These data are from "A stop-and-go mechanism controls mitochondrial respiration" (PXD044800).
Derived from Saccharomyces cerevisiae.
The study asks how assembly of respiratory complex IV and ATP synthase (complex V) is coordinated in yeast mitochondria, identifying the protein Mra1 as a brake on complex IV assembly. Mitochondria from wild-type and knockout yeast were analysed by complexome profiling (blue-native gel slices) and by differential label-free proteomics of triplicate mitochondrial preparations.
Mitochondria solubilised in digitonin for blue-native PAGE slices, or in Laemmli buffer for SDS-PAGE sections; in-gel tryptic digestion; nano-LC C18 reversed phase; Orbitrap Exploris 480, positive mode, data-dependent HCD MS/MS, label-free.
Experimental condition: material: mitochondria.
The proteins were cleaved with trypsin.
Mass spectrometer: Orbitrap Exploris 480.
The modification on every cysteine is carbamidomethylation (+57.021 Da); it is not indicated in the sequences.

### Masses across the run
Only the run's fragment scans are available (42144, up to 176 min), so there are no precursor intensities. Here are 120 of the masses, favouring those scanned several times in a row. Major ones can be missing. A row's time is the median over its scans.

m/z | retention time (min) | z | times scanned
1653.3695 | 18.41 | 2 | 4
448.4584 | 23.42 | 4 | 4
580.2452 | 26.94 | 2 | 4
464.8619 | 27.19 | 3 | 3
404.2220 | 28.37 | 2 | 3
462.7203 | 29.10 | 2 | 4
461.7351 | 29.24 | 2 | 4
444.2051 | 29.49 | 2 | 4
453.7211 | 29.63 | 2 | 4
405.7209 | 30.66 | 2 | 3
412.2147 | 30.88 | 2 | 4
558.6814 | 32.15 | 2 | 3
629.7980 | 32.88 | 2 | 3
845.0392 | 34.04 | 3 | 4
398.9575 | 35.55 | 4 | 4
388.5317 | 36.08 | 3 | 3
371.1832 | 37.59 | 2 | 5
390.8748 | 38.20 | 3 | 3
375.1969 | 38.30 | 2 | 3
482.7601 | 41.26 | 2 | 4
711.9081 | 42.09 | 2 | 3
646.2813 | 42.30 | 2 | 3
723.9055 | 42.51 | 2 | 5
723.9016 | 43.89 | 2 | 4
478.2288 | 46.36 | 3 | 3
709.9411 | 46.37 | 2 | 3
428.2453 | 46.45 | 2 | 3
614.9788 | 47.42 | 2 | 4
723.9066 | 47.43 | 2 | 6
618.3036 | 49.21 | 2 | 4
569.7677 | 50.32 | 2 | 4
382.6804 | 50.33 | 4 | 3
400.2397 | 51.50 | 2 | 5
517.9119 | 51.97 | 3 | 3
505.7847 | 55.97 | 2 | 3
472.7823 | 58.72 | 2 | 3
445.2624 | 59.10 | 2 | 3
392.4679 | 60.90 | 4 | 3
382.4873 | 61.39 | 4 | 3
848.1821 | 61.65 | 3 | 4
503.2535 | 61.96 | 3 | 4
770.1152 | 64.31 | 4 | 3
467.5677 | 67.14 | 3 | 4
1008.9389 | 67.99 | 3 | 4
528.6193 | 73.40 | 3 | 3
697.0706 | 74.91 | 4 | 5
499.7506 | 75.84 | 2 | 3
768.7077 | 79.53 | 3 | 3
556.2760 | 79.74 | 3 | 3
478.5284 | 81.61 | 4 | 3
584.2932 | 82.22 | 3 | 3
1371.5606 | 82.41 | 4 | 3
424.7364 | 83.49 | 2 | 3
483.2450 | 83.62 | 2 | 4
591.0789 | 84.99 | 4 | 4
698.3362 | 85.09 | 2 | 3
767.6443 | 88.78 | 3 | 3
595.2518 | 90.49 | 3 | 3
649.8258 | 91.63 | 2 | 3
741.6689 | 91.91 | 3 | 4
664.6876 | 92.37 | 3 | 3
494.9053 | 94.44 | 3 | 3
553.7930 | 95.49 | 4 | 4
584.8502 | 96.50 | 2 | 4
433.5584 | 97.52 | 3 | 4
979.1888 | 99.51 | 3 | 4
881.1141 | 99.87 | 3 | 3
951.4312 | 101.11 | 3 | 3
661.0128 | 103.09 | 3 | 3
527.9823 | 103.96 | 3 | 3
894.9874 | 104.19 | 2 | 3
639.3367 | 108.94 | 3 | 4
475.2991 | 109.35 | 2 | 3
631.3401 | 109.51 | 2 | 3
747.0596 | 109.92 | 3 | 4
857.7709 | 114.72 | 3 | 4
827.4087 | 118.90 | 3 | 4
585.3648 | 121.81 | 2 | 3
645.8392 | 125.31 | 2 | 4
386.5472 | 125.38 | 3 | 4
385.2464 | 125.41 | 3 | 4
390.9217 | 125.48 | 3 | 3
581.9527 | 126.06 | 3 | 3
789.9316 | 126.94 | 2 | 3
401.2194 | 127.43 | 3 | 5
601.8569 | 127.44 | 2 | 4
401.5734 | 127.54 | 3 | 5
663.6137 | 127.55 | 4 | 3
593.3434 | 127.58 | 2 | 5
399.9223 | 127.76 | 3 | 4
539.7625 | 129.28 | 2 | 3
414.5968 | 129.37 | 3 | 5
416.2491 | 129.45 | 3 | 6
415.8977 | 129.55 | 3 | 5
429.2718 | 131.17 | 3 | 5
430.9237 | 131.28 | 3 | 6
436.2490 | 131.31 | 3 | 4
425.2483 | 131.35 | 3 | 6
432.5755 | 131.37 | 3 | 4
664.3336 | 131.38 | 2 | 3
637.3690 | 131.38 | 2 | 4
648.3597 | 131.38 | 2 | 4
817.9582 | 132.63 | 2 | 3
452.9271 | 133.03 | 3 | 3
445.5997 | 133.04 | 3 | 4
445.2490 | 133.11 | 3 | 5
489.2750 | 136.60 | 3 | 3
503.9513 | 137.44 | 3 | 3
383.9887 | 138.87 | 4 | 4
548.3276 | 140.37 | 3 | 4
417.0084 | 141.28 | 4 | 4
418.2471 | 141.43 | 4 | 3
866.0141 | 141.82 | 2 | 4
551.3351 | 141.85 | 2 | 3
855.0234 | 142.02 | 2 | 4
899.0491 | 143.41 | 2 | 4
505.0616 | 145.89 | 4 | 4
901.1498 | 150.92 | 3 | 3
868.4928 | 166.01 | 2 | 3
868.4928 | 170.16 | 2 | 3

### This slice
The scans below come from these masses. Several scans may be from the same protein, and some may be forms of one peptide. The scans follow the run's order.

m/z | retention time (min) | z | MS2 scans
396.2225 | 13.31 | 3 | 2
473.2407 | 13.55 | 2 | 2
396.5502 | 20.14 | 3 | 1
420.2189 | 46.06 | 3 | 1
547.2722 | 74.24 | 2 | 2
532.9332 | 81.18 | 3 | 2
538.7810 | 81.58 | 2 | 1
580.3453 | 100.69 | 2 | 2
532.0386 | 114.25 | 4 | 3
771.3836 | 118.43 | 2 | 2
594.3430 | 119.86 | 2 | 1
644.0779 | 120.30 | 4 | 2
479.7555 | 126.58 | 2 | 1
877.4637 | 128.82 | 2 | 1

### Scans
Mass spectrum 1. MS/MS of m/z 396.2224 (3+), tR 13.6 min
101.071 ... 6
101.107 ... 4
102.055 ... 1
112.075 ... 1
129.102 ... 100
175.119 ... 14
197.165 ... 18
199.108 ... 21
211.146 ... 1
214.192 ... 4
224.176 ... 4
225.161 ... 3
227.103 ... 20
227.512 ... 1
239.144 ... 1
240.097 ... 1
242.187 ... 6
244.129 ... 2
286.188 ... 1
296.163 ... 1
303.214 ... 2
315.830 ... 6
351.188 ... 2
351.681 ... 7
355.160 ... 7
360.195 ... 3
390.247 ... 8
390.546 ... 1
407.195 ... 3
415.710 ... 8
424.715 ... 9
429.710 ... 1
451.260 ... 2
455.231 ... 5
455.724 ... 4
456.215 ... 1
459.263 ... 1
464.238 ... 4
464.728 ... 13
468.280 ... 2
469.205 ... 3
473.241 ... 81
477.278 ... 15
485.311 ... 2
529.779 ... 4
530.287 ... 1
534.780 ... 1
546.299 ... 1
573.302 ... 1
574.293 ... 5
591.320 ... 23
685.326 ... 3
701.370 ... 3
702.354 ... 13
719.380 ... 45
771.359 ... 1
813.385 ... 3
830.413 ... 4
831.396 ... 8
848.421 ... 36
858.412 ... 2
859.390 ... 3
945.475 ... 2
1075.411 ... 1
Shortlist:
1. KIPEQNSSKR (very strong)
Source protein: Rotenone-insensitive NADH-ubiquinone oxidoreductase, mitochondrial (NDI1, P32340)
Matched peaks: {"175.12": "y1+", "303.21": "y2+", "390.25": "y3+", "477.28": "y4+", "239.14": "y4++", "591.32": "y5+", "296.16": "y5++", "719.38": "y6+", "360.20": "y6++", "848.42": "y7+", "424.72": "y7++", "945.48": "y8+", "473.24": "y8++", "315.83": "y8+++", "529.78": "y9++", "242.19": "b2+", "468.28": "b4+", "286.19": "y2-NH3+", "459.26": "y4-H2O+", "574.29": "y5-NH3+", "701.37": "y6-H2O+", "702.35": "y6-NH3+", "351.19": "y6-H2O++", "351.68": "y6-NH3++", "830.41": "y7-H2O+", "831.40": "y7-NH3+", "415.71": "y7-H2O++", "464.24": "y8-H2O++", "464.73": "y8-NH3++", "224.18": "b2-H2O+", "225.16": "b2-NH3+", "451.26": "b4-NH3+", "101.11": "a1+", "214.19": "a2+", "390.55": "parent-NH3+++", "199.11": "internal PE-CO", "211.15": "internal IP", "227.10": "internal PE", "355.16": "internal PEQ", "469.21": "internal PEQN", "101.07": "Q immonium", "102.06": "E immonium"}

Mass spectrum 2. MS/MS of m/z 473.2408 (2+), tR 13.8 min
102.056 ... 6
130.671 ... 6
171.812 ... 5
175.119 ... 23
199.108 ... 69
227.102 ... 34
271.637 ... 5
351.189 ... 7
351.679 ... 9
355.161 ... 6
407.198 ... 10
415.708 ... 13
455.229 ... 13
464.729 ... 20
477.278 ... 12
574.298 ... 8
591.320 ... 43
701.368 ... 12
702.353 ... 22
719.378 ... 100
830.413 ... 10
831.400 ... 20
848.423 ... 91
Relative to scan 1, this peptide measures about 241.18 Da lighter. The peaks in common include that scan's y1+, y4+, y5+, y6+ and y7+. Moved by the same mass: scan 1's b4+ to 227.10 (b2+ here).
Shortlist:
1. PEQNSSKR (very strong)
Source protein: Rotenone-insensitive NADH-ubiquinone oxidoreductase, mitochondrial (NDI1, P32340)
Matched peaks: {"175.12": "y1+", "477.28": "y4+", "591.32": "y5+", "719.38": "y6+", "848.42": "y7+", "227.10": "b2+", "355.16": "b3+", "574.30": "y5-NH3+", "701.37": "y6-H2O+", "702.35": "y6-NH3+", "351.19": "y6-H2O++", "351.68": "y6-NH3++", "830.41": "y7-H2O+", "831.40": "y7-NH3+", "415.71": "y7-H2O++", "199.11": "a2+", "464.73": "parent-NH3++", "102.06": "E immonium"}

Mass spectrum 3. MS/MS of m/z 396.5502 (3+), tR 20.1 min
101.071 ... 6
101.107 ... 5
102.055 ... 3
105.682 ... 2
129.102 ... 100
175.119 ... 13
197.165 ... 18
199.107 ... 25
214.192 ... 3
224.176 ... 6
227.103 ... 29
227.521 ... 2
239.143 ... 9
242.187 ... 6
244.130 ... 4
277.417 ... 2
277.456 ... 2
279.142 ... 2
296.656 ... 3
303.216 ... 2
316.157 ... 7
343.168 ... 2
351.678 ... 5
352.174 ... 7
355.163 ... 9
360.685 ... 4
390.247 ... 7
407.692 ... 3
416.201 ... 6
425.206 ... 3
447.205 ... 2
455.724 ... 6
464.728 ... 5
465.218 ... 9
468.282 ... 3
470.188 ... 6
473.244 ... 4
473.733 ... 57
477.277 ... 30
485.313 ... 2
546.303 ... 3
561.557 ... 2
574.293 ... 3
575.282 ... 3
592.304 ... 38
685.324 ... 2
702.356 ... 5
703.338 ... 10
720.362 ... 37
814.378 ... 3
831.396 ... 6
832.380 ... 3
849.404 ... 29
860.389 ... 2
Against scan 1, this peptide measures about 0.98 Da heavier. The peaks in common include scan 1's b2+, b4+, y1+, y2+, y3+, y4+ and y4++. Shifted by that mass, divided by the ion's charge: scan 1's y5+ to 592.30, y5++ to 296.66, y6+ to 720.36, y6++ to 360.69, y7+ to 849.40.
Shortlist:
1. KIPEQN(+0.98)SSKR (very strong)
Source protein: Rotenone-insensitive NADH-ubiquinone oxidoreductase, mitochondrial (NDI1, P32340)
Matched peaks: {"175.12": "y1+", "303.22": "y2+", "390.25": "y3+", "477.28": "y4+", "239.14": "y4++", "592.30": "y5+", "296.66": "y5++", "720.36": "y6+", "360.69": "y6++", "849.40": "y7+", "425.21": "y7++", "473.73": "y8++", "316.16": "y8+++", "242.19": "b2+", "468.28": "b4+", "574.29": "y5-H2O+", "575.28": "y5-NH3+", "702.36": "y6-H2O+", "703.34": "y6-NH3+", "351.68": "y6-H2O++", "352.17": "y6-NH3++", "831.40": "y7-H2O+", "832.38": "y7-NH3+", "416.20": "y7-H2O++", "464.73": "y8-H2O++", "465.22": "y8-NH3++", "224.18": "b2-H2O+", "101.11": "a1+", "214.19": "a2+", "199.11": "internal PE-CO", "227.10": "internal PE", "355.16": "internal PEQ", "470.19": "internal PEQN(+0.98)", "101.07": "Q immonium", "102.06": "E immonium"}

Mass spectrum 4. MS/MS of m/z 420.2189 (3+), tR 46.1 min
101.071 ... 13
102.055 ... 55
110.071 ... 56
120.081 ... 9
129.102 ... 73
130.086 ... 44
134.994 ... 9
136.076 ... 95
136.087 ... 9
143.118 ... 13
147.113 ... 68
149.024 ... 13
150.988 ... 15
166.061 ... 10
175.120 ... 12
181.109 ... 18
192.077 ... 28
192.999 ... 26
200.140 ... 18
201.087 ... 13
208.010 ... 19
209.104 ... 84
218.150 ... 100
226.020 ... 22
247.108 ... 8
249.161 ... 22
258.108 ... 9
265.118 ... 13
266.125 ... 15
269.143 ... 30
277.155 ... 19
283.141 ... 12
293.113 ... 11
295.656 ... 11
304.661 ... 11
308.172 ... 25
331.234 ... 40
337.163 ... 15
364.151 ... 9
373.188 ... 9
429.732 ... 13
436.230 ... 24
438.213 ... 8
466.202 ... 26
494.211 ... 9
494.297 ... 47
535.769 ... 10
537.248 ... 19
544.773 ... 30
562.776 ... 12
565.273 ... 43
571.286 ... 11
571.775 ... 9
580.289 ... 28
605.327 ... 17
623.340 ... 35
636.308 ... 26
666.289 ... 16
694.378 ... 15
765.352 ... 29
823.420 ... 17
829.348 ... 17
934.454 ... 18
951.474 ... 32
Shortlist:
1. VAHQEAEYLAK (very strong)
Source protein: Rotenone-insensitive NADH-ubiquinone oxidoreductase, mitochondrial (NDI1, P32340)
Matched peaks: {"147.11": "y1+", "218.15": "y2+", "331.23": "y3+", "494.30": "y4+", "623.34": "y5+", "694.38": "y6+", "823.42": "y7+", "951.47": "y8+", "544.77": "y9++", "580.29": "y10++", "308.17": "b3+", "436.23": "b4+", "565.27": "b5+", "283.14": "b5++", "636.31": "b6+", "765.35": "b7+", "129.10": "y1-H2O+", "130.09": "y1-NH3+", "200.14": "y2-H2O+", "605.33": "y5-H2O+", "934.45": "y8-NH3+", "535.77": "y9-H2O++", "571.29": "y10-H2O++", "571.78": "y10-NH3++", "143.12": "a2+", "181.11": "internal AH-CO", "201.09": "internal EA", "209.10": "internal AH", "249.16": "internal YL-CO", "258.11": "internal QE", "265.12": "internal EY-CO", "266.13": "internal HQ", "277.16": "internal YL", "293.11": "internal EY", "337.16": "internal AHQ", "364.15": "internal AEY", "466.20": "internal AHQE", "101.07": "Q immonium", "102.06": "E immonium", "110.07": "H immonium", "136.08": "Y immonium"}

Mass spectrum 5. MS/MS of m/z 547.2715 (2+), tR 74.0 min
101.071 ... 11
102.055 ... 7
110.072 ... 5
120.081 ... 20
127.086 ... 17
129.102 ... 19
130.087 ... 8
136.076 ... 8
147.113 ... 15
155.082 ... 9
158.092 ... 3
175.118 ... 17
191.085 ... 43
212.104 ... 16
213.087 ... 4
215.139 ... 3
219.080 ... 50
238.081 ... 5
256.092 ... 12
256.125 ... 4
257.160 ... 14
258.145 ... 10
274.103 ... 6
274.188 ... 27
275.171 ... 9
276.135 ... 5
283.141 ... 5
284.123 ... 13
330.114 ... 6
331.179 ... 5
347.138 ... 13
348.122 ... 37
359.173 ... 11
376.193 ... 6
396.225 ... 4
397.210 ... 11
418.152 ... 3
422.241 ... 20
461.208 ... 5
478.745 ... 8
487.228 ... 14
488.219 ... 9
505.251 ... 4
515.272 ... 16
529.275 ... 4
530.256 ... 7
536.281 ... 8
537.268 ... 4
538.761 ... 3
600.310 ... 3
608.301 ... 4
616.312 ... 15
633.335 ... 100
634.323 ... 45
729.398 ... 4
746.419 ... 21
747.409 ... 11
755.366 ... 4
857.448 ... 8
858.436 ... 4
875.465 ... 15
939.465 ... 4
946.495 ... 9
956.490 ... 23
Shortlist:
1. M(+15.99)AQ(+0.98)IPNFQK (very strong)
Source protein: Rotenone-insensitive NADH-ubiquinone oxidoreductase, mitochondrial (NDI1, P32340)
Matched peaks: {"147.11": "y1+", "275.17": "y2+", "422.24": "y3+", "536.28": "y4+", "633.34": "y5+", "746.42": "y6+", "875.47": "y7+", "946.50": "y8+", "219.08": "b2+", "348.12": "b3+", "461.21": "b4+", "129.10": "y1-H2O+", "130.09": "y1-NH3+", "257.16": "y2-H2O+", "258.15": "y2-NH3+", "616.31": "y5-NH3+", "729.40": "y6-NH3+", "858.44": "y7-NH3+", "155.08": "b2-CH4SO+", "284.12": "b3-CH4SO+", "330.11": "b3-H2O+", "397.21": "b4-CH4SO+", "608.30": "b6-CH4SO+", "191.09": "a2+", "515.27": "parent-CH4SO++", "538.76": "parent-NH3++", "212.10": "internal PN", "276.14": "internal FQ", "359.17": "internal PNF", "487.23": "internal PNFQ", "101.07": "Q immonium", "120.08": "F immonium"}

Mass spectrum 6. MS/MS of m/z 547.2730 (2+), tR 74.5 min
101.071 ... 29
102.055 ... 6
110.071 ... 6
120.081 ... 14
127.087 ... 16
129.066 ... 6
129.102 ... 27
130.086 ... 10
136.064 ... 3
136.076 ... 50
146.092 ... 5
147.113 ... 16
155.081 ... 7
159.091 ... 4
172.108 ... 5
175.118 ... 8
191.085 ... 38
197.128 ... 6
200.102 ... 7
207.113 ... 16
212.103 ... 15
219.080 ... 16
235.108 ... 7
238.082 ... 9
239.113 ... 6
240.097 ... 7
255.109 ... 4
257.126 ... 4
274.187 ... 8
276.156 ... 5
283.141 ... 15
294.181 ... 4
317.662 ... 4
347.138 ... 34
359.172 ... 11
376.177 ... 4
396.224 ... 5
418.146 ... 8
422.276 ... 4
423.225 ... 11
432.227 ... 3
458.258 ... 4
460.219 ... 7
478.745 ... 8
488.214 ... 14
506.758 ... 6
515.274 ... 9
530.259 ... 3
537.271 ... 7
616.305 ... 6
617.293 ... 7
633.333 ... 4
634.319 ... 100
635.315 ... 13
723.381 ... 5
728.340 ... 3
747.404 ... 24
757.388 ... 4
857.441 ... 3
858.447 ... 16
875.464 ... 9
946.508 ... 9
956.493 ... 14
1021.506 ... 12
Same precursor as scan 5. A modification may sit on another residue here, which would move the fragments between the two sites. Shared peaks include scan 5's b2+, y1+, y7+ and y8+.
Shortlist:
1. M(+15.99)AQIPNFQ(+0.98)K (very strong)
Source protein: Rotenone-insensitive NADH-ubiquinone oxidoreductase, mitochondrial (NDI1, P32340)
Matched peaks: {"147.11": "y1+", "276.16": "y2+", "423.23": "y3+", "537.27": "y4+", "634.32": "y5+", "317.66": "y5++", "747.40": "y6+", "875.46": "y7+", "946.51": "y8+", "219.08": "b2+", "347.14": "b3+", "460.22": "b4+", "129.10": "y1-H2O+", "130.09": "y1-NH3+", "617.29": "y5-NH3+", "858.45": "y7-NH3+", "155.08": "b2-CH4SO+", "283.14": "b3-CH4SO+", "396.22": "b4-CH4SO+", "191.09": "a2+", "432.23": "a4+", "515.27": "parent-CH4SO++", "172.11": "internal AQ-CO", "200.10": "internal AQ", "212.10": "internal PN", "359.17": "internal PNF", "488.21": "internal PNFQ(+0.98)", "101.07": "Q immonium", "120.08": "F immonium"}

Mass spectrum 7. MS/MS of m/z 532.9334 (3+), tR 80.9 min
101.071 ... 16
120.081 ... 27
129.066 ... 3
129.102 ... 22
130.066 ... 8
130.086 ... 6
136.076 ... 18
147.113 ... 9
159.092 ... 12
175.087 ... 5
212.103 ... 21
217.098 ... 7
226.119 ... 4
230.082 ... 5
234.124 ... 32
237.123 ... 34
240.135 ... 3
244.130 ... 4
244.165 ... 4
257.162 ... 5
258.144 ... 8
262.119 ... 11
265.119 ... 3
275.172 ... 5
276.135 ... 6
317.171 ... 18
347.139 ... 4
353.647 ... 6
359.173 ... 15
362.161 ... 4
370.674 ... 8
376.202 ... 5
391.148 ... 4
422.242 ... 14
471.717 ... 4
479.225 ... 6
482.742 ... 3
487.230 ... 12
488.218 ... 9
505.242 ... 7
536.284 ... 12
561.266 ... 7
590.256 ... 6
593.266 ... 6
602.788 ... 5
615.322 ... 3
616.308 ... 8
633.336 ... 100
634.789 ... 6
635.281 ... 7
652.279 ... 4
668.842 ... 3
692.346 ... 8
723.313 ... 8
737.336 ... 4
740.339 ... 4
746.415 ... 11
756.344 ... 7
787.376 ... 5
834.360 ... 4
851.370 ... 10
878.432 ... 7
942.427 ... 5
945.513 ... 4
Against scan 5, the neutral mass is about 503.25 Da heavier. Shared peaks include scan 5's y1+, y2+, y3+, y4+, y5+ and y6+. Shifted by that mass: scan 5's b3+ to 851.37 (b7+ here).
Shortlist:
1. NFDKM(+15.99)AQIPNFQK (very strong)
Source protein: Rotenone-insensitive NADH-ubiquinone oxidoreductase, mitochondrial (NDI1, P32340)
Matched peaks: {"147.11": "y1+", "275.17": "y2+", "422.24": "y3+", "536.28": "y4+", "633.34": "y5+", "317.17": "y5++", "746.42": "y6+", "945.51": "y8+", "262.12": "b2+", "505.24": "b4+", "652.28": "b5+", "723.31": "b6+", "362.16": "b6++", "851.37": "b7+", "129.10": "y1-H2O+", "130.09": "y1-NH3+", "257.16": "y2-H2O+", "258.14": "y2-NH3+", "616.31": "y5-NH3+", "487.23": "b4-H2O+", "488.22": "b4-NH3+", "353.65": "b6-NH3++", "787.38": "b7-CH4SO+", "234.12": "a2+", "212.10": "internal PN", "244.13": "internal DK", "276.14": "internal FQ", "347.14": "internal M(+15.99)AQ", "359.17": "internal PNF", "101.07": "Q immonium", "120.08": "F immonium"}

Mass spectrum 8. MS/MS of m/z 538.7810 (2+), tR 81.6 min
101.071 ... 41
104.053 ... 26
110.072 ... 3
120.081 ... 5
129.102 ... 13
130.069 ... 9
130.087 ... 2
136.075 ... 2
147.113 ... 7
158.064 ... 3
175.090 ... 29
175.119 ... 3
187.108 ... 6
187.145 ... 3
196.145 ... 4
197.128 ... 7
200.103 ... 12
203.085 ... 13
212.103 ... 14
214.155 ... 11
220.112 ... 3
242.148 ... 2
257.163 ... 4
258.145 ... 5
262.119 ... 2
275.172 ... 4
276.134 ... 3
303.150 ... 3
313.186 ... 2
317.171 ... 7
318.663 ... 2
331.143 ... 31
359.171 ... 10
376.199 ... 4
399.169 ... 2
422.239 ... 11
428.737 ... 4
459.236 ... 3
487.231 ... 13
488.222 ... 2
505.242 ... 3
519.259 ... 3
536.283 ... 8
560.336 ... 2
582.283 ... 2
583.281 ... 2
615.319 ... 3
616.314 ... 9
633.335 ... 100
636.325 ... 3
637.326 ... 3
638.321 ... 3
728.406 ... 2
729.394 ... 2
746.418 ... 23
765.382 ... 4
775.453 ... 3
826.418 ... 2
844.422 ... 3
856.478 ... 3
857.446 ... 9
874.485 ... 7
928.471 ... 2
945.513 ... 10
Relative to scan 5, the neutral mass is about 16.98 Da lighter. The peaks in common include that scan's y1+, y2+, y3+, y4+, y5+ and y6+. Moved by the same mass: scan 5's b3+ to 331.14.
Shortlist:
1. MAQIPNFQK (very strong)
Source protein: Rotenone-insensitive NADH-ubiquinone oxidoreductase, mitochondrial (NDI1, P32340)
Matched peaks: {"147.11": "y1+", "275.17": "y2+", "422.24": "y3+", "536.28": "y4+", "633.34": "y5+", "317.17": "y5++", "746.42": "y6+", "874.49": "y7+", "945.51": "y8+", "203.09": "b2+", "331.14": "b3+", "129.10": "y1-H2O+", "130.09": "y1-NH3+", "258.15": "y2-NH3+", "519.26": "y4-NH3+", "616.31": "y5-NH3+", "729.39": "y6-NH3+", "857.45": "y7-NH3+", "175.09": "a2+", "303.15": "a3+", "200.10": "internal AQ", "212.10": "internal PN", "214.16": "internal QI-CO", "242.15": "internal QI", "262.12": "internal NF", "276.13": "internal FQ", "313.19": "internal AQI", "359.17": "internal PNF", "487.23": "internal PNFQ", "101.07": "Q immonium", "104.05": "M immonium", "120.08": "F immonium"}

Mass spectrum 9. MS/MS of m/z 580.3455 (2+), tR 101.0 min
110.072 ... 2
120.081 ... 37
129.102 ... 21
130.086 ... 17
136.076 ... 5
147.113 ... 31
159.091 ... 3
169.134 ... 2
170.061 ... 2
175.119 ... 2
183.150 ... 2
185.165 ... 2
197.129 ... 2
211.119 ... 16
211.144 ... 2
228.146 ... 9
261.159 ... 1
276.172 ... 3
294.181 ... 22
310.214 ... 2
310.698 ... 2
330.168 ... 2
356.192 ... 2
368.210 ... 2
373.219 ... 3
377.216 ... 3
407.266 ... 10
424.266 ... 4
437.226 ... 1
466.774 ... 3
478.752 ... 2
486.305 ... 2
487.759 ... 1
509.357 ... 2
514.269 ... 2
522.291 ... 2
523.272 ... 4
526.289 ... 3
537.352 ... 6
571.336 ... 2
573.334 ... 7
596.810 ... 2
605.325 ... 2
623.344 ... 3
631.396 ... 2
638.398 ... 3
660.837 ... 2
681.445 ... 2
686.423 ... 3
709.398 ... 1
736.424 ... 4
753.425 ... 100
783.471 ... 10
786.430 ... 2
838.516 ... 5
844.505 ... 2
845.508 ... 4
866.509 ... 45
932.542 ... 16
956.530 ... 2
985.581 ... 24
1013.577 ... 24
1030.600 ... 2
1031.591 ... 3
Shortlist:
1. ARPVITDLFK (very strong)
Source protein: Rotenone-insensitive NADH-ubiquinone oxidoreductase, mitochondrial (NDI1, P32340)
Matched peaks: {"147.11": "y1+", "294.18": "y2+", "407.27": "y3+", "522.29": "y4+", "623.34": "y5+", "736.42": "y6+", "932.54": "y8+", "466.77": "y8++", "228.15": "b2+", "424.27": "b4+", "537.35": "b5+", "638.40": "b6+", "753.43": "b7+", "377.22": "b7++", "866.51": "b8+", "1013.58": "b9+", "129.10": "y1-H2O+", "130.09": "y1-NH3+", "276.17": "y2-H2O+", "605.33": "y5-H2O+", "211.12": "b2-NH3+", "310.70": "b6-H2O++", "368.21": "b7-H2O++", "509.36": "a5+", "838.52": "a8+", "985.58": "a9+", "571.34": "parent-H2O++", "169.13": "internal PV-CO", "197.13": "internal PV", "261.16": "internal LF", "310.21": "internal PVI", "330.17": "internal ITD", "526.29": "internal PVITD", "120.08": "F immonium"}

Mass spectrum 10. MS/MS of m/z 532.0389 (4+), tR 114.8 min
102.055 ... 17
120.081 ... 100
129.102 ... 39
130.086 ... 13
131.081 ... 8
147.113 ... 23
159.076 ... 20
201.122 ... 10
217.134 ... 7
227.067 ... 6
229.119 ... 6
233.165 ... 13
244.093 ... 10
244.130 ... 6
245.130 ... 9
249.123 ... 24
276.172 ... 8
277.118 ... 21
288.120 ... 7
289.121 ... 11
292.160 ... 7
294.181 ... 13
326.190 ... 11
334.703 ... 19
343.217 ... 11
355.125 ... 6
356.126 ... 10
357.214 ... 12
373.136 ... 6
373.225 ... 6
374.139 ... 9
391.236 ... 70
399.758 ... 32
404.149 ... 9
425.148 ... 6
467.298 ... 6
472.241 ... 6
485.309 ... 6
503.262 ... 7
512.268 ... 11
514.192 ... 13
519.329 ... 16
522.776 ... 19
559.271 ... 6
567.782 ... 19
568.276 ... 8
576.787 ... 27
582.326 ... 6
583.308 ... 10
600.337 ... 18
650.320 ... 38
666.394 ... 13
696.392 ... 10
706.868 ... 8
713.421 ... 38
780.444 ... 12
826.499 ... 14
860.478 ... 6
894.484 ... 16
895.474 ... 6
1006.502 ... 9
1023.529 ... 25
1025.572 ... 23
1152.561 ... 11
Shortlist:
1. KDKIDLLFEENNFKPFK (very strong)
Source protein: Rotenone-insensitive NADH-ubiquinone oxidoreductase, mitochondrial (NDI1, P32340)
Matched peaks: {"147.11": "y1+", "294.18": "y2+", "391.24": "y3+", "519.33": "y4+", "666.39": "y5+", "780.44": "y6+", "894.48": "y7+", "1023.53": "y8+", "512.27": "y8++", "1152.56": "y9+", "576.79": "y9++", "650.32": "y10++", "706.87": "y11++", "244.13": "b2+", "485.31": "b4+", "600.34": "b5+", "713.42": "b6+", "357.21": "b6++", "826.50": "b7+", "276.17": "b7+++", "129.10": "y1-H2O+", "130.09": "y1-NH3+", "373.23": "y3-H2O+", "1006.50": "y8-NH3+", "503.26": "y8-H2O++", "567.78": "y9-H2O++", "568.28": "y9-NH3++", "467.30": "b4-H2O+", "582.33": "b5-H2O+", "583.31": "b5-NH3+", "292.16": "b5-NH3++", "696.39": "b6-NH3+", "201.12": "internal ID-CO", "217.13": "internal PF-CO", "229.12": "internal ID", "244.09": "internal EN", "245.13": "internal PF", "249.12": "internal FE-CO", "277.12": "internal FE", "355.13": "internal EEN-H2O", "373.14": "internal EEN", "472.24": "internal DKID", "102.06": "E immonium", "120.08": "F immonium"}

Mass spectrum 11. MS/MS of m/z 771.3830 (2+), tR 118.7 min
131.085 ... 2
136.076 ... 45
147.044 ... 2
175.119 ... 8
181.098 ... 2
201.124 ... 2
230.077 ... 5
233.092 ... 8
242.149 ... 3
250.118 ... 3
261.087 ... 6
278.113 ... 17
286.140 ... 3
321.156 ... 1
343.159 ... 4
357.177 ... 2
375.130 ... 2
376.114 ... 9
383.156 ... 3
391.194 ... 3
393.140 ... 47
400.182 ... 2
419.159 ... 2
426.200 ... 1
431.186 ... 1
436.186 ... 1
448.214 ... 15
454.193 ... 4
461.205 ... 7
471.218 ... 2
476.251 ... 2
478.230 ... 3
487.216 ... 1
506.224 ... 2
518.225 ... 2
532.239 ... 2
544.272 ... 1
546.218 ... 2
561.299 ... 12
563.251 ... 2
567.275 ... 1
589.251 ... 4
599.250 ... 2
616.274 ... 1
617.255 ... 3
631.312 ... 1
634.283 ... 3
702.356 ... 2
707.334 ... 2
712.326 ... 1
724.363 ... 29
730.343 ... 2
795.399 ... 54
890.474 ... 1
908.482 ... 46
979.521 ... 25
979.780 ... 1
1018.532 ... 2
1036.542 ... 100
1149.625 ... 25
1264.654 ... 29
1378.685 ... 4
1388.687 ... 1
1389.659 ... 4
Shortlist:
1. YNDLGALAYLGSER (very strong)
Source protein: Rotenone-insensitive NADH-ubiquinone oxidoreductase, mitochondrial (NDI1, P32340)
Matched peaks: {"175.12": "y1+", "391.19": "y3+", "448.21": "y4+", "561.30": "y5+", "724.36": "y6+", "795.40": "y7+", "908.48": "y8+", "979.52": "y9+", "1036.54": "y10+", "1149.63": "y11+", "1264.65": "y12+", "1378.69": "y13+", "278.11": "b2+", "393.14": "b3+", "506.22": "b4+", "563.25": "b5+", "634.28": "b6+", "431.19": "y4-NH3+", "544.27": "y5-NH3+", "707.33": "y6-NH3+", "890.47": "y8-H2O+", "1018.53": "y10-H2O+", "261.09": "b2-NH3+", "375.13": "b3-H2O+", "376.11": "b3-NH3+", "546.22": "b5-NH3+", "616.27": "b6-H2O+", "617.26": "b6-NH3+", "730.34": "b7-NH3+", "250.12": "a2+", "478.23": "a4+", "230.08": "internal ND", "242.15": "internal LGA", "286.14": "internal DLG", "343.16": "internal NDL", "357.18": "internal DLGA", "400.18": "internal NDLG", "136.08": "Y immonium"}

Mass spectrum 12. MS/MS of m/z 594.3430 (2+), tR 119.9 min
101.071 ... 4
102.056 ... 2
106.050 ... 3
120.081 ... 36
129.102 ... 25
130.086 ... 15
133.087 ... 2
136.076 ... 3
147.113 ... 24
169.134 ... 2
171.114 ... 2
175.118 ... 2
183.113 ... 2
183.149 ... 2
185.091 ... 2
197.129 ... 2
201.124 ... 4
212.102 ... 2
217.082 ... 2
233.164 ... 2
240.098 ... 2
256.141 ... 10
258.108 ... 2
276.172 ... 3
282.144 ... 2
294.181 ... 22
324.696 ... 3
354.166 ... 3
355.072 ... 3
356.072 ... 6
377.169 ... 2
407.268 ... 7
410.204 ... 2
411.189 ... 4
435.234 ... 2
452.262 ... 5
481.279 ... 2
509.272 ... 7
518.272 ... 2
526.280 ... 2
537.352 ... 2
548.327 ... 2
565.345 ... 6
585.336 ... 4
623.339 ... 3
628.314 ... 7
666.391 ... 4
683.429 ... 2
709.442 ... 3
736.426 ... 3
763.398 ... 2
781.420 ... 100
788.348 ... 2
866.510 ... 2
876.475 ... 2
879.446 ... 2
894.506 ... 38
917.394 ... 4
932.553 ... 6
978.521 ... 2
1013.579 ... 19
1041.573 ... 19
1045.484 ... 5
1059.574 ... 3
Against scan 9, this peptide measures about 27.99 Da heavier. Recurring here: scan 9's y1+, y2+, y3+, y5+, y6+ and y8+. Moved by the same mass: scan 9's b2+ to 256.14, b4+ to 452.26, b5+ to 565.35, b6+ to 666.39, b7+ to 781.42.
Shortlist:
1. (+27.99)-ARPVITDLFK (strong)
Source protein: Rotenone-insensitive NADH-ubiquinone oxidoreductase, mitochondrial (NDI1, P32340)
Matched peaks: {"147.11": "y1+", "294.18": "y2+", "407.27": "y3+", "623.34": "y5+", "736.43": "y6+", "932.55": "y8+", "256.14": "b2+", "452.26": "b4+", "565.35": "b5+", "666.39": "b6+", "781.42": "b7+", "894.51": "b8+", "1041.57": "b9+", "129.10": "y1-H2O+", "130.09": "y1-NH3+", "276.17": "y2-H2O+", "435.23": "b4-NH3+", "324.70": "b6-H2O++", "537.35": "a5+", "866.51": "a8+", "1013.58": "a9+", "585.34": "parent-H2O++", "169.13": "internal PV-CO", "197.13": "internal PV", "217.08": "internal TD", "120.08": "F immonium"}

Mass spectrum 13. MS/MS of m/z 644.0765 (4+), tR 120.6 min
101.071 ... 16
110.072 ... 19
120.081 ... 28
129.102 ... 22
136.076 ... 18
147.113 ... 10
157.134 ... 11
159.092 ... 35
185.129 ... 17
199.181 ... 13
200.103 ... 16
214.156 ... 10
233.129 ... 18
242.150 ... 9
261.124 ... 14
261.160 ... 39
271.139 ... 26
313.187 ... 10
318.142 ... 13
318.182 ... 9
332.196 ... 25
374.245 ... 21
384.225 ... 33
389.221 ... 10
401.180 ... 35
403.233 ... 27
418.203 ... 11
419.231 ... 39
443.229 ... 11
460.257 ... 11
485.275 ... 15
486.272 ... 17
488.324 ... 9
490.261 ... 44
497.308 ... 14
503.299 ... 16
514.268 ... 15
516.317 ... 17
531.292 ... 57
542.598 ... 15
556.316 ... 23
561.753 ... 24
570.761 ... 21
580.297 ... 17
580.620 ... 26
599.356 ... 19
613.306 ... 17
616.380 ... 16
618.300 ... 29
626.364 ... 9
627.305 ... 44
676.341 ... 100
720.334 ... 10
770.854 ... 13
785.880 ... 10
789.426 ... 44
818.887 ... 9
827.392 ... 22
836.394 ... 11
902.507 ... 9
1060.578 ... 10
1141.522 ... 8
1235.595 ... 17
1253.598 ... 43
Shortlist:
1. HEDGKITEETIPYGTLIWATGNK (very strong)
Source protein: Rotenone-insensitive NADH-ubiquinone oxidoreductase, mitochondrial (NDI1, P32340)
Matched peaks: {"147.11": "y1+", "261.16": "y2+", "318.18": "y3+", "419.23": "y4+", "490.26": "y5+", "676.34": "y6+", "789.43": "y7+", "902.51": "y8+", "1060.58": "y10+", "570.76": "b10++", "1253.60": "b11+", "627.31": "b11++", "785.88": "b14++", "836.39": "b15++", "129.10": "y1-H2O+", "561.75": "b10-H2O++", "1235.60": "b11-H2O+", "618.30": "b11-H2O++", "827.39": "b15-H2O++", "233.13": "internal PY-CO", "261.12": "internal PY", "318.14": "internal PYG", "110.07": "H immonium", "136.08": "Y immonium", "159.09": "W immonium"}

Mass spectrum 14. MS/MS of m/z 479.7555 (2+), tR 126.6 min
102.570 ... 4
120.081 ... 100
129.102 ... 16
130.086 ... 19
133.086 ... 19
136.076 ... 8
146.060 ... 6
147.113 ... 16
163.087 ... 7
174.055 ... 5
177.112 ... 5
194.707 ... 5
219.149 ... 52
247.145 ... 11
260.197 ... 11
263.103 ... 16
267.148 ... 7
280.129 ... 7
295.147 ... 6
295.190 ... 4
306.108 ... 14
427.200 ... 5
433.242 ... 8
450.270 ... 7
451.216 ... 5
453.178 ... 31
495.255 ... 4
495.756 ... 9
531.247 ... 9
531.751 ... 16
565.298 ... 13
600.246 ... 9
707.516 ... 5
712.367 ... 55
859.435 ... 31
Shortlist:
1. VFFDW(+3.99)IK (strong)
Source protein: Rotenone-insensitive NADH-ubiquinone oxidoreductase, mitochondrial (NDI1, P32340)
Matched peaks: {"147.11": "y1+", "260.20": "y2+", "450.27": "y3+", "565.30": "y4+", "712.37": "y5+", "859.44": "y6+", "247.15": "b2+", "129.10": "y1-H2O+", "130.09": "y1-NH3+", "433.24": "y3-NH3+", "219.15": "a2+", "263.10": "internal FD", "306.11": "internal DW(+3.99)", "453.18": "internal FDW(+3.99)", "600.25": "internal FFDW(+3.99)", "120.08": "F immonium"}

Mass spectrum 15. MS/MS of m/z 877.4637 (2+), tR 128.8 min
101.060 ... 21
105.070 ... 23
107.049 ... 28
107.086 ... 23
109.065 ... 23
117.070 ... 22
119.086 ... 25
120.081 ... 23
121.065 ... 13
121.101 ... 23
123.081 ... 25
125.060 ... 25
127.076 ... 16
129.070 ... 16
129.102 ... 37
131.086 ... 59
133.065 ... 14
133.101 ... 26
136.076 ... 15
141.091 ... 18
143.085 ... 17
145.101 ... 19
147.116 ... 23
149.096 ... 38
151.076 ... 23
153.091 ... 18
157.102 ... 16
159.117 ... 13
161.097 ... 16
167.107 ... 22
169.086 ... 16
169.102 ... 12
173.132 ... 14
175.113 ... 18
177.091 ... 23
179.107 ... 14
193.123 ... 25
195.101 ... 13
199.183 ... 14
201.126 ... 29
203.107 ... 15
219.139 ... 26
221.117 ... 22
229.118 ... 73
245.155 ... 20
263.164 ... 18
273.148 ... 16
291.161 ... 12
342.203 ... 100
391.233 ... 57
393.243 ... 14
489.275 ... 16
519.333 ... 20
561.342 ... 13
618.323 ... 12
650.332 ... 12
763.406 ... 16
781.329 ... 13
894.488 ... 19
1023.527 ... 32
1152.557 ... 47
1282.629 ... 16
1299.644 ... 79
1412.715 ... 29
Compared with scan 10, the neutral mass is about 371.21 Da lighter. Shared peaks include that scan's y1+, y3+, y4+, y7+, y8+, y9+ and y10++. Shifted by that mass: that scan's b5+ to 229.12 (b2+ here), b6+ to 342.20 (b3+ here).
Shortlist:
1. IDLLFEENNFKPFK (very strong)
Source protein: Rotenone-insensitive NADH-ubiquinone oxidoreductase, mitochondrial (NDI1, P32340)
Matched peaks: {"147.12": "y1+", "391.23": "y3+", "519.33": "y4+", "894.49": "y7+", "1023.53": "y8+", "1152.56": "y9+", "1299.64": "y10+", "650.33": "y10++", "1412.72": "y11+", "763.41": "y12++", "229.12": "b2+", "342.20": "b3+", "129.10": "y1-H2O+", "1282.63": "y10-NH3+", "201.13": "a2+", "489.28": "internal DLLF", "120.08": "F immonium"}

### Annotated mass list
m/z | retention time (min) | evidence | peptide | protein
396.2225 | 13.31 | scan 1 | KIPEQNSSKR | NDI1
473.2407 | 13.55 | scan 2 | PEQNSSKR | NDI1
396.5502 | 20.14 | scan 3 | KIPEQN(+0.98)SSKR | NDI1
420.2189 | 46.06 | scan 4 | VAHQEAEYLAK | NDI1
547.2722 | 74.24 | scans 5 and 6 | M(+15.99)AQIPNFQ(+0.98)K | NDI1
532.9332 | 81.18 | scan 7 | NFDKM(+15.99)AQIPNFQK | NDI1
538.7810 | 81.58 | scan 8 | MAQIPNFQK | NDI1
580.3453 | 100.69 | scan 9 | ARPVITDLFK | NDI1
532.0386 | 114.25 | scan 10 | KDKIDLLFEENNFKPFK | NDI1
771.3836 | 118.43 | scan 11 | YNDLGALAYLGSER | NDI1
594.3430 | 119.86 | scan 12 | (+27.99)-ARPVITDLFK | NDI1
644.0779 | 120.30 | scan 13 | HEDGKITEETIPYGTLIWATGNK | NDI1
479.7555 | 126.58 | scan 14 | VFFDW(+3.99)IK | NDI1
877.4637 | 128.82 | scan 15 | IDLLFEENNFKPFK | NDI1

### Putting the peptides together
- Scans 1, 2, 3, 4, 5, 6, 7, 8, 9, 10, 11, 12, 13, 14 and 15: 11 peptides of Rotenone-insensitive NADH-ubiquinone oxidoreductase, mitochondrial (NDI1, P32340). These scans cover residues 320-362, 395-418, 424-454 and 495-501 of its 513 residues.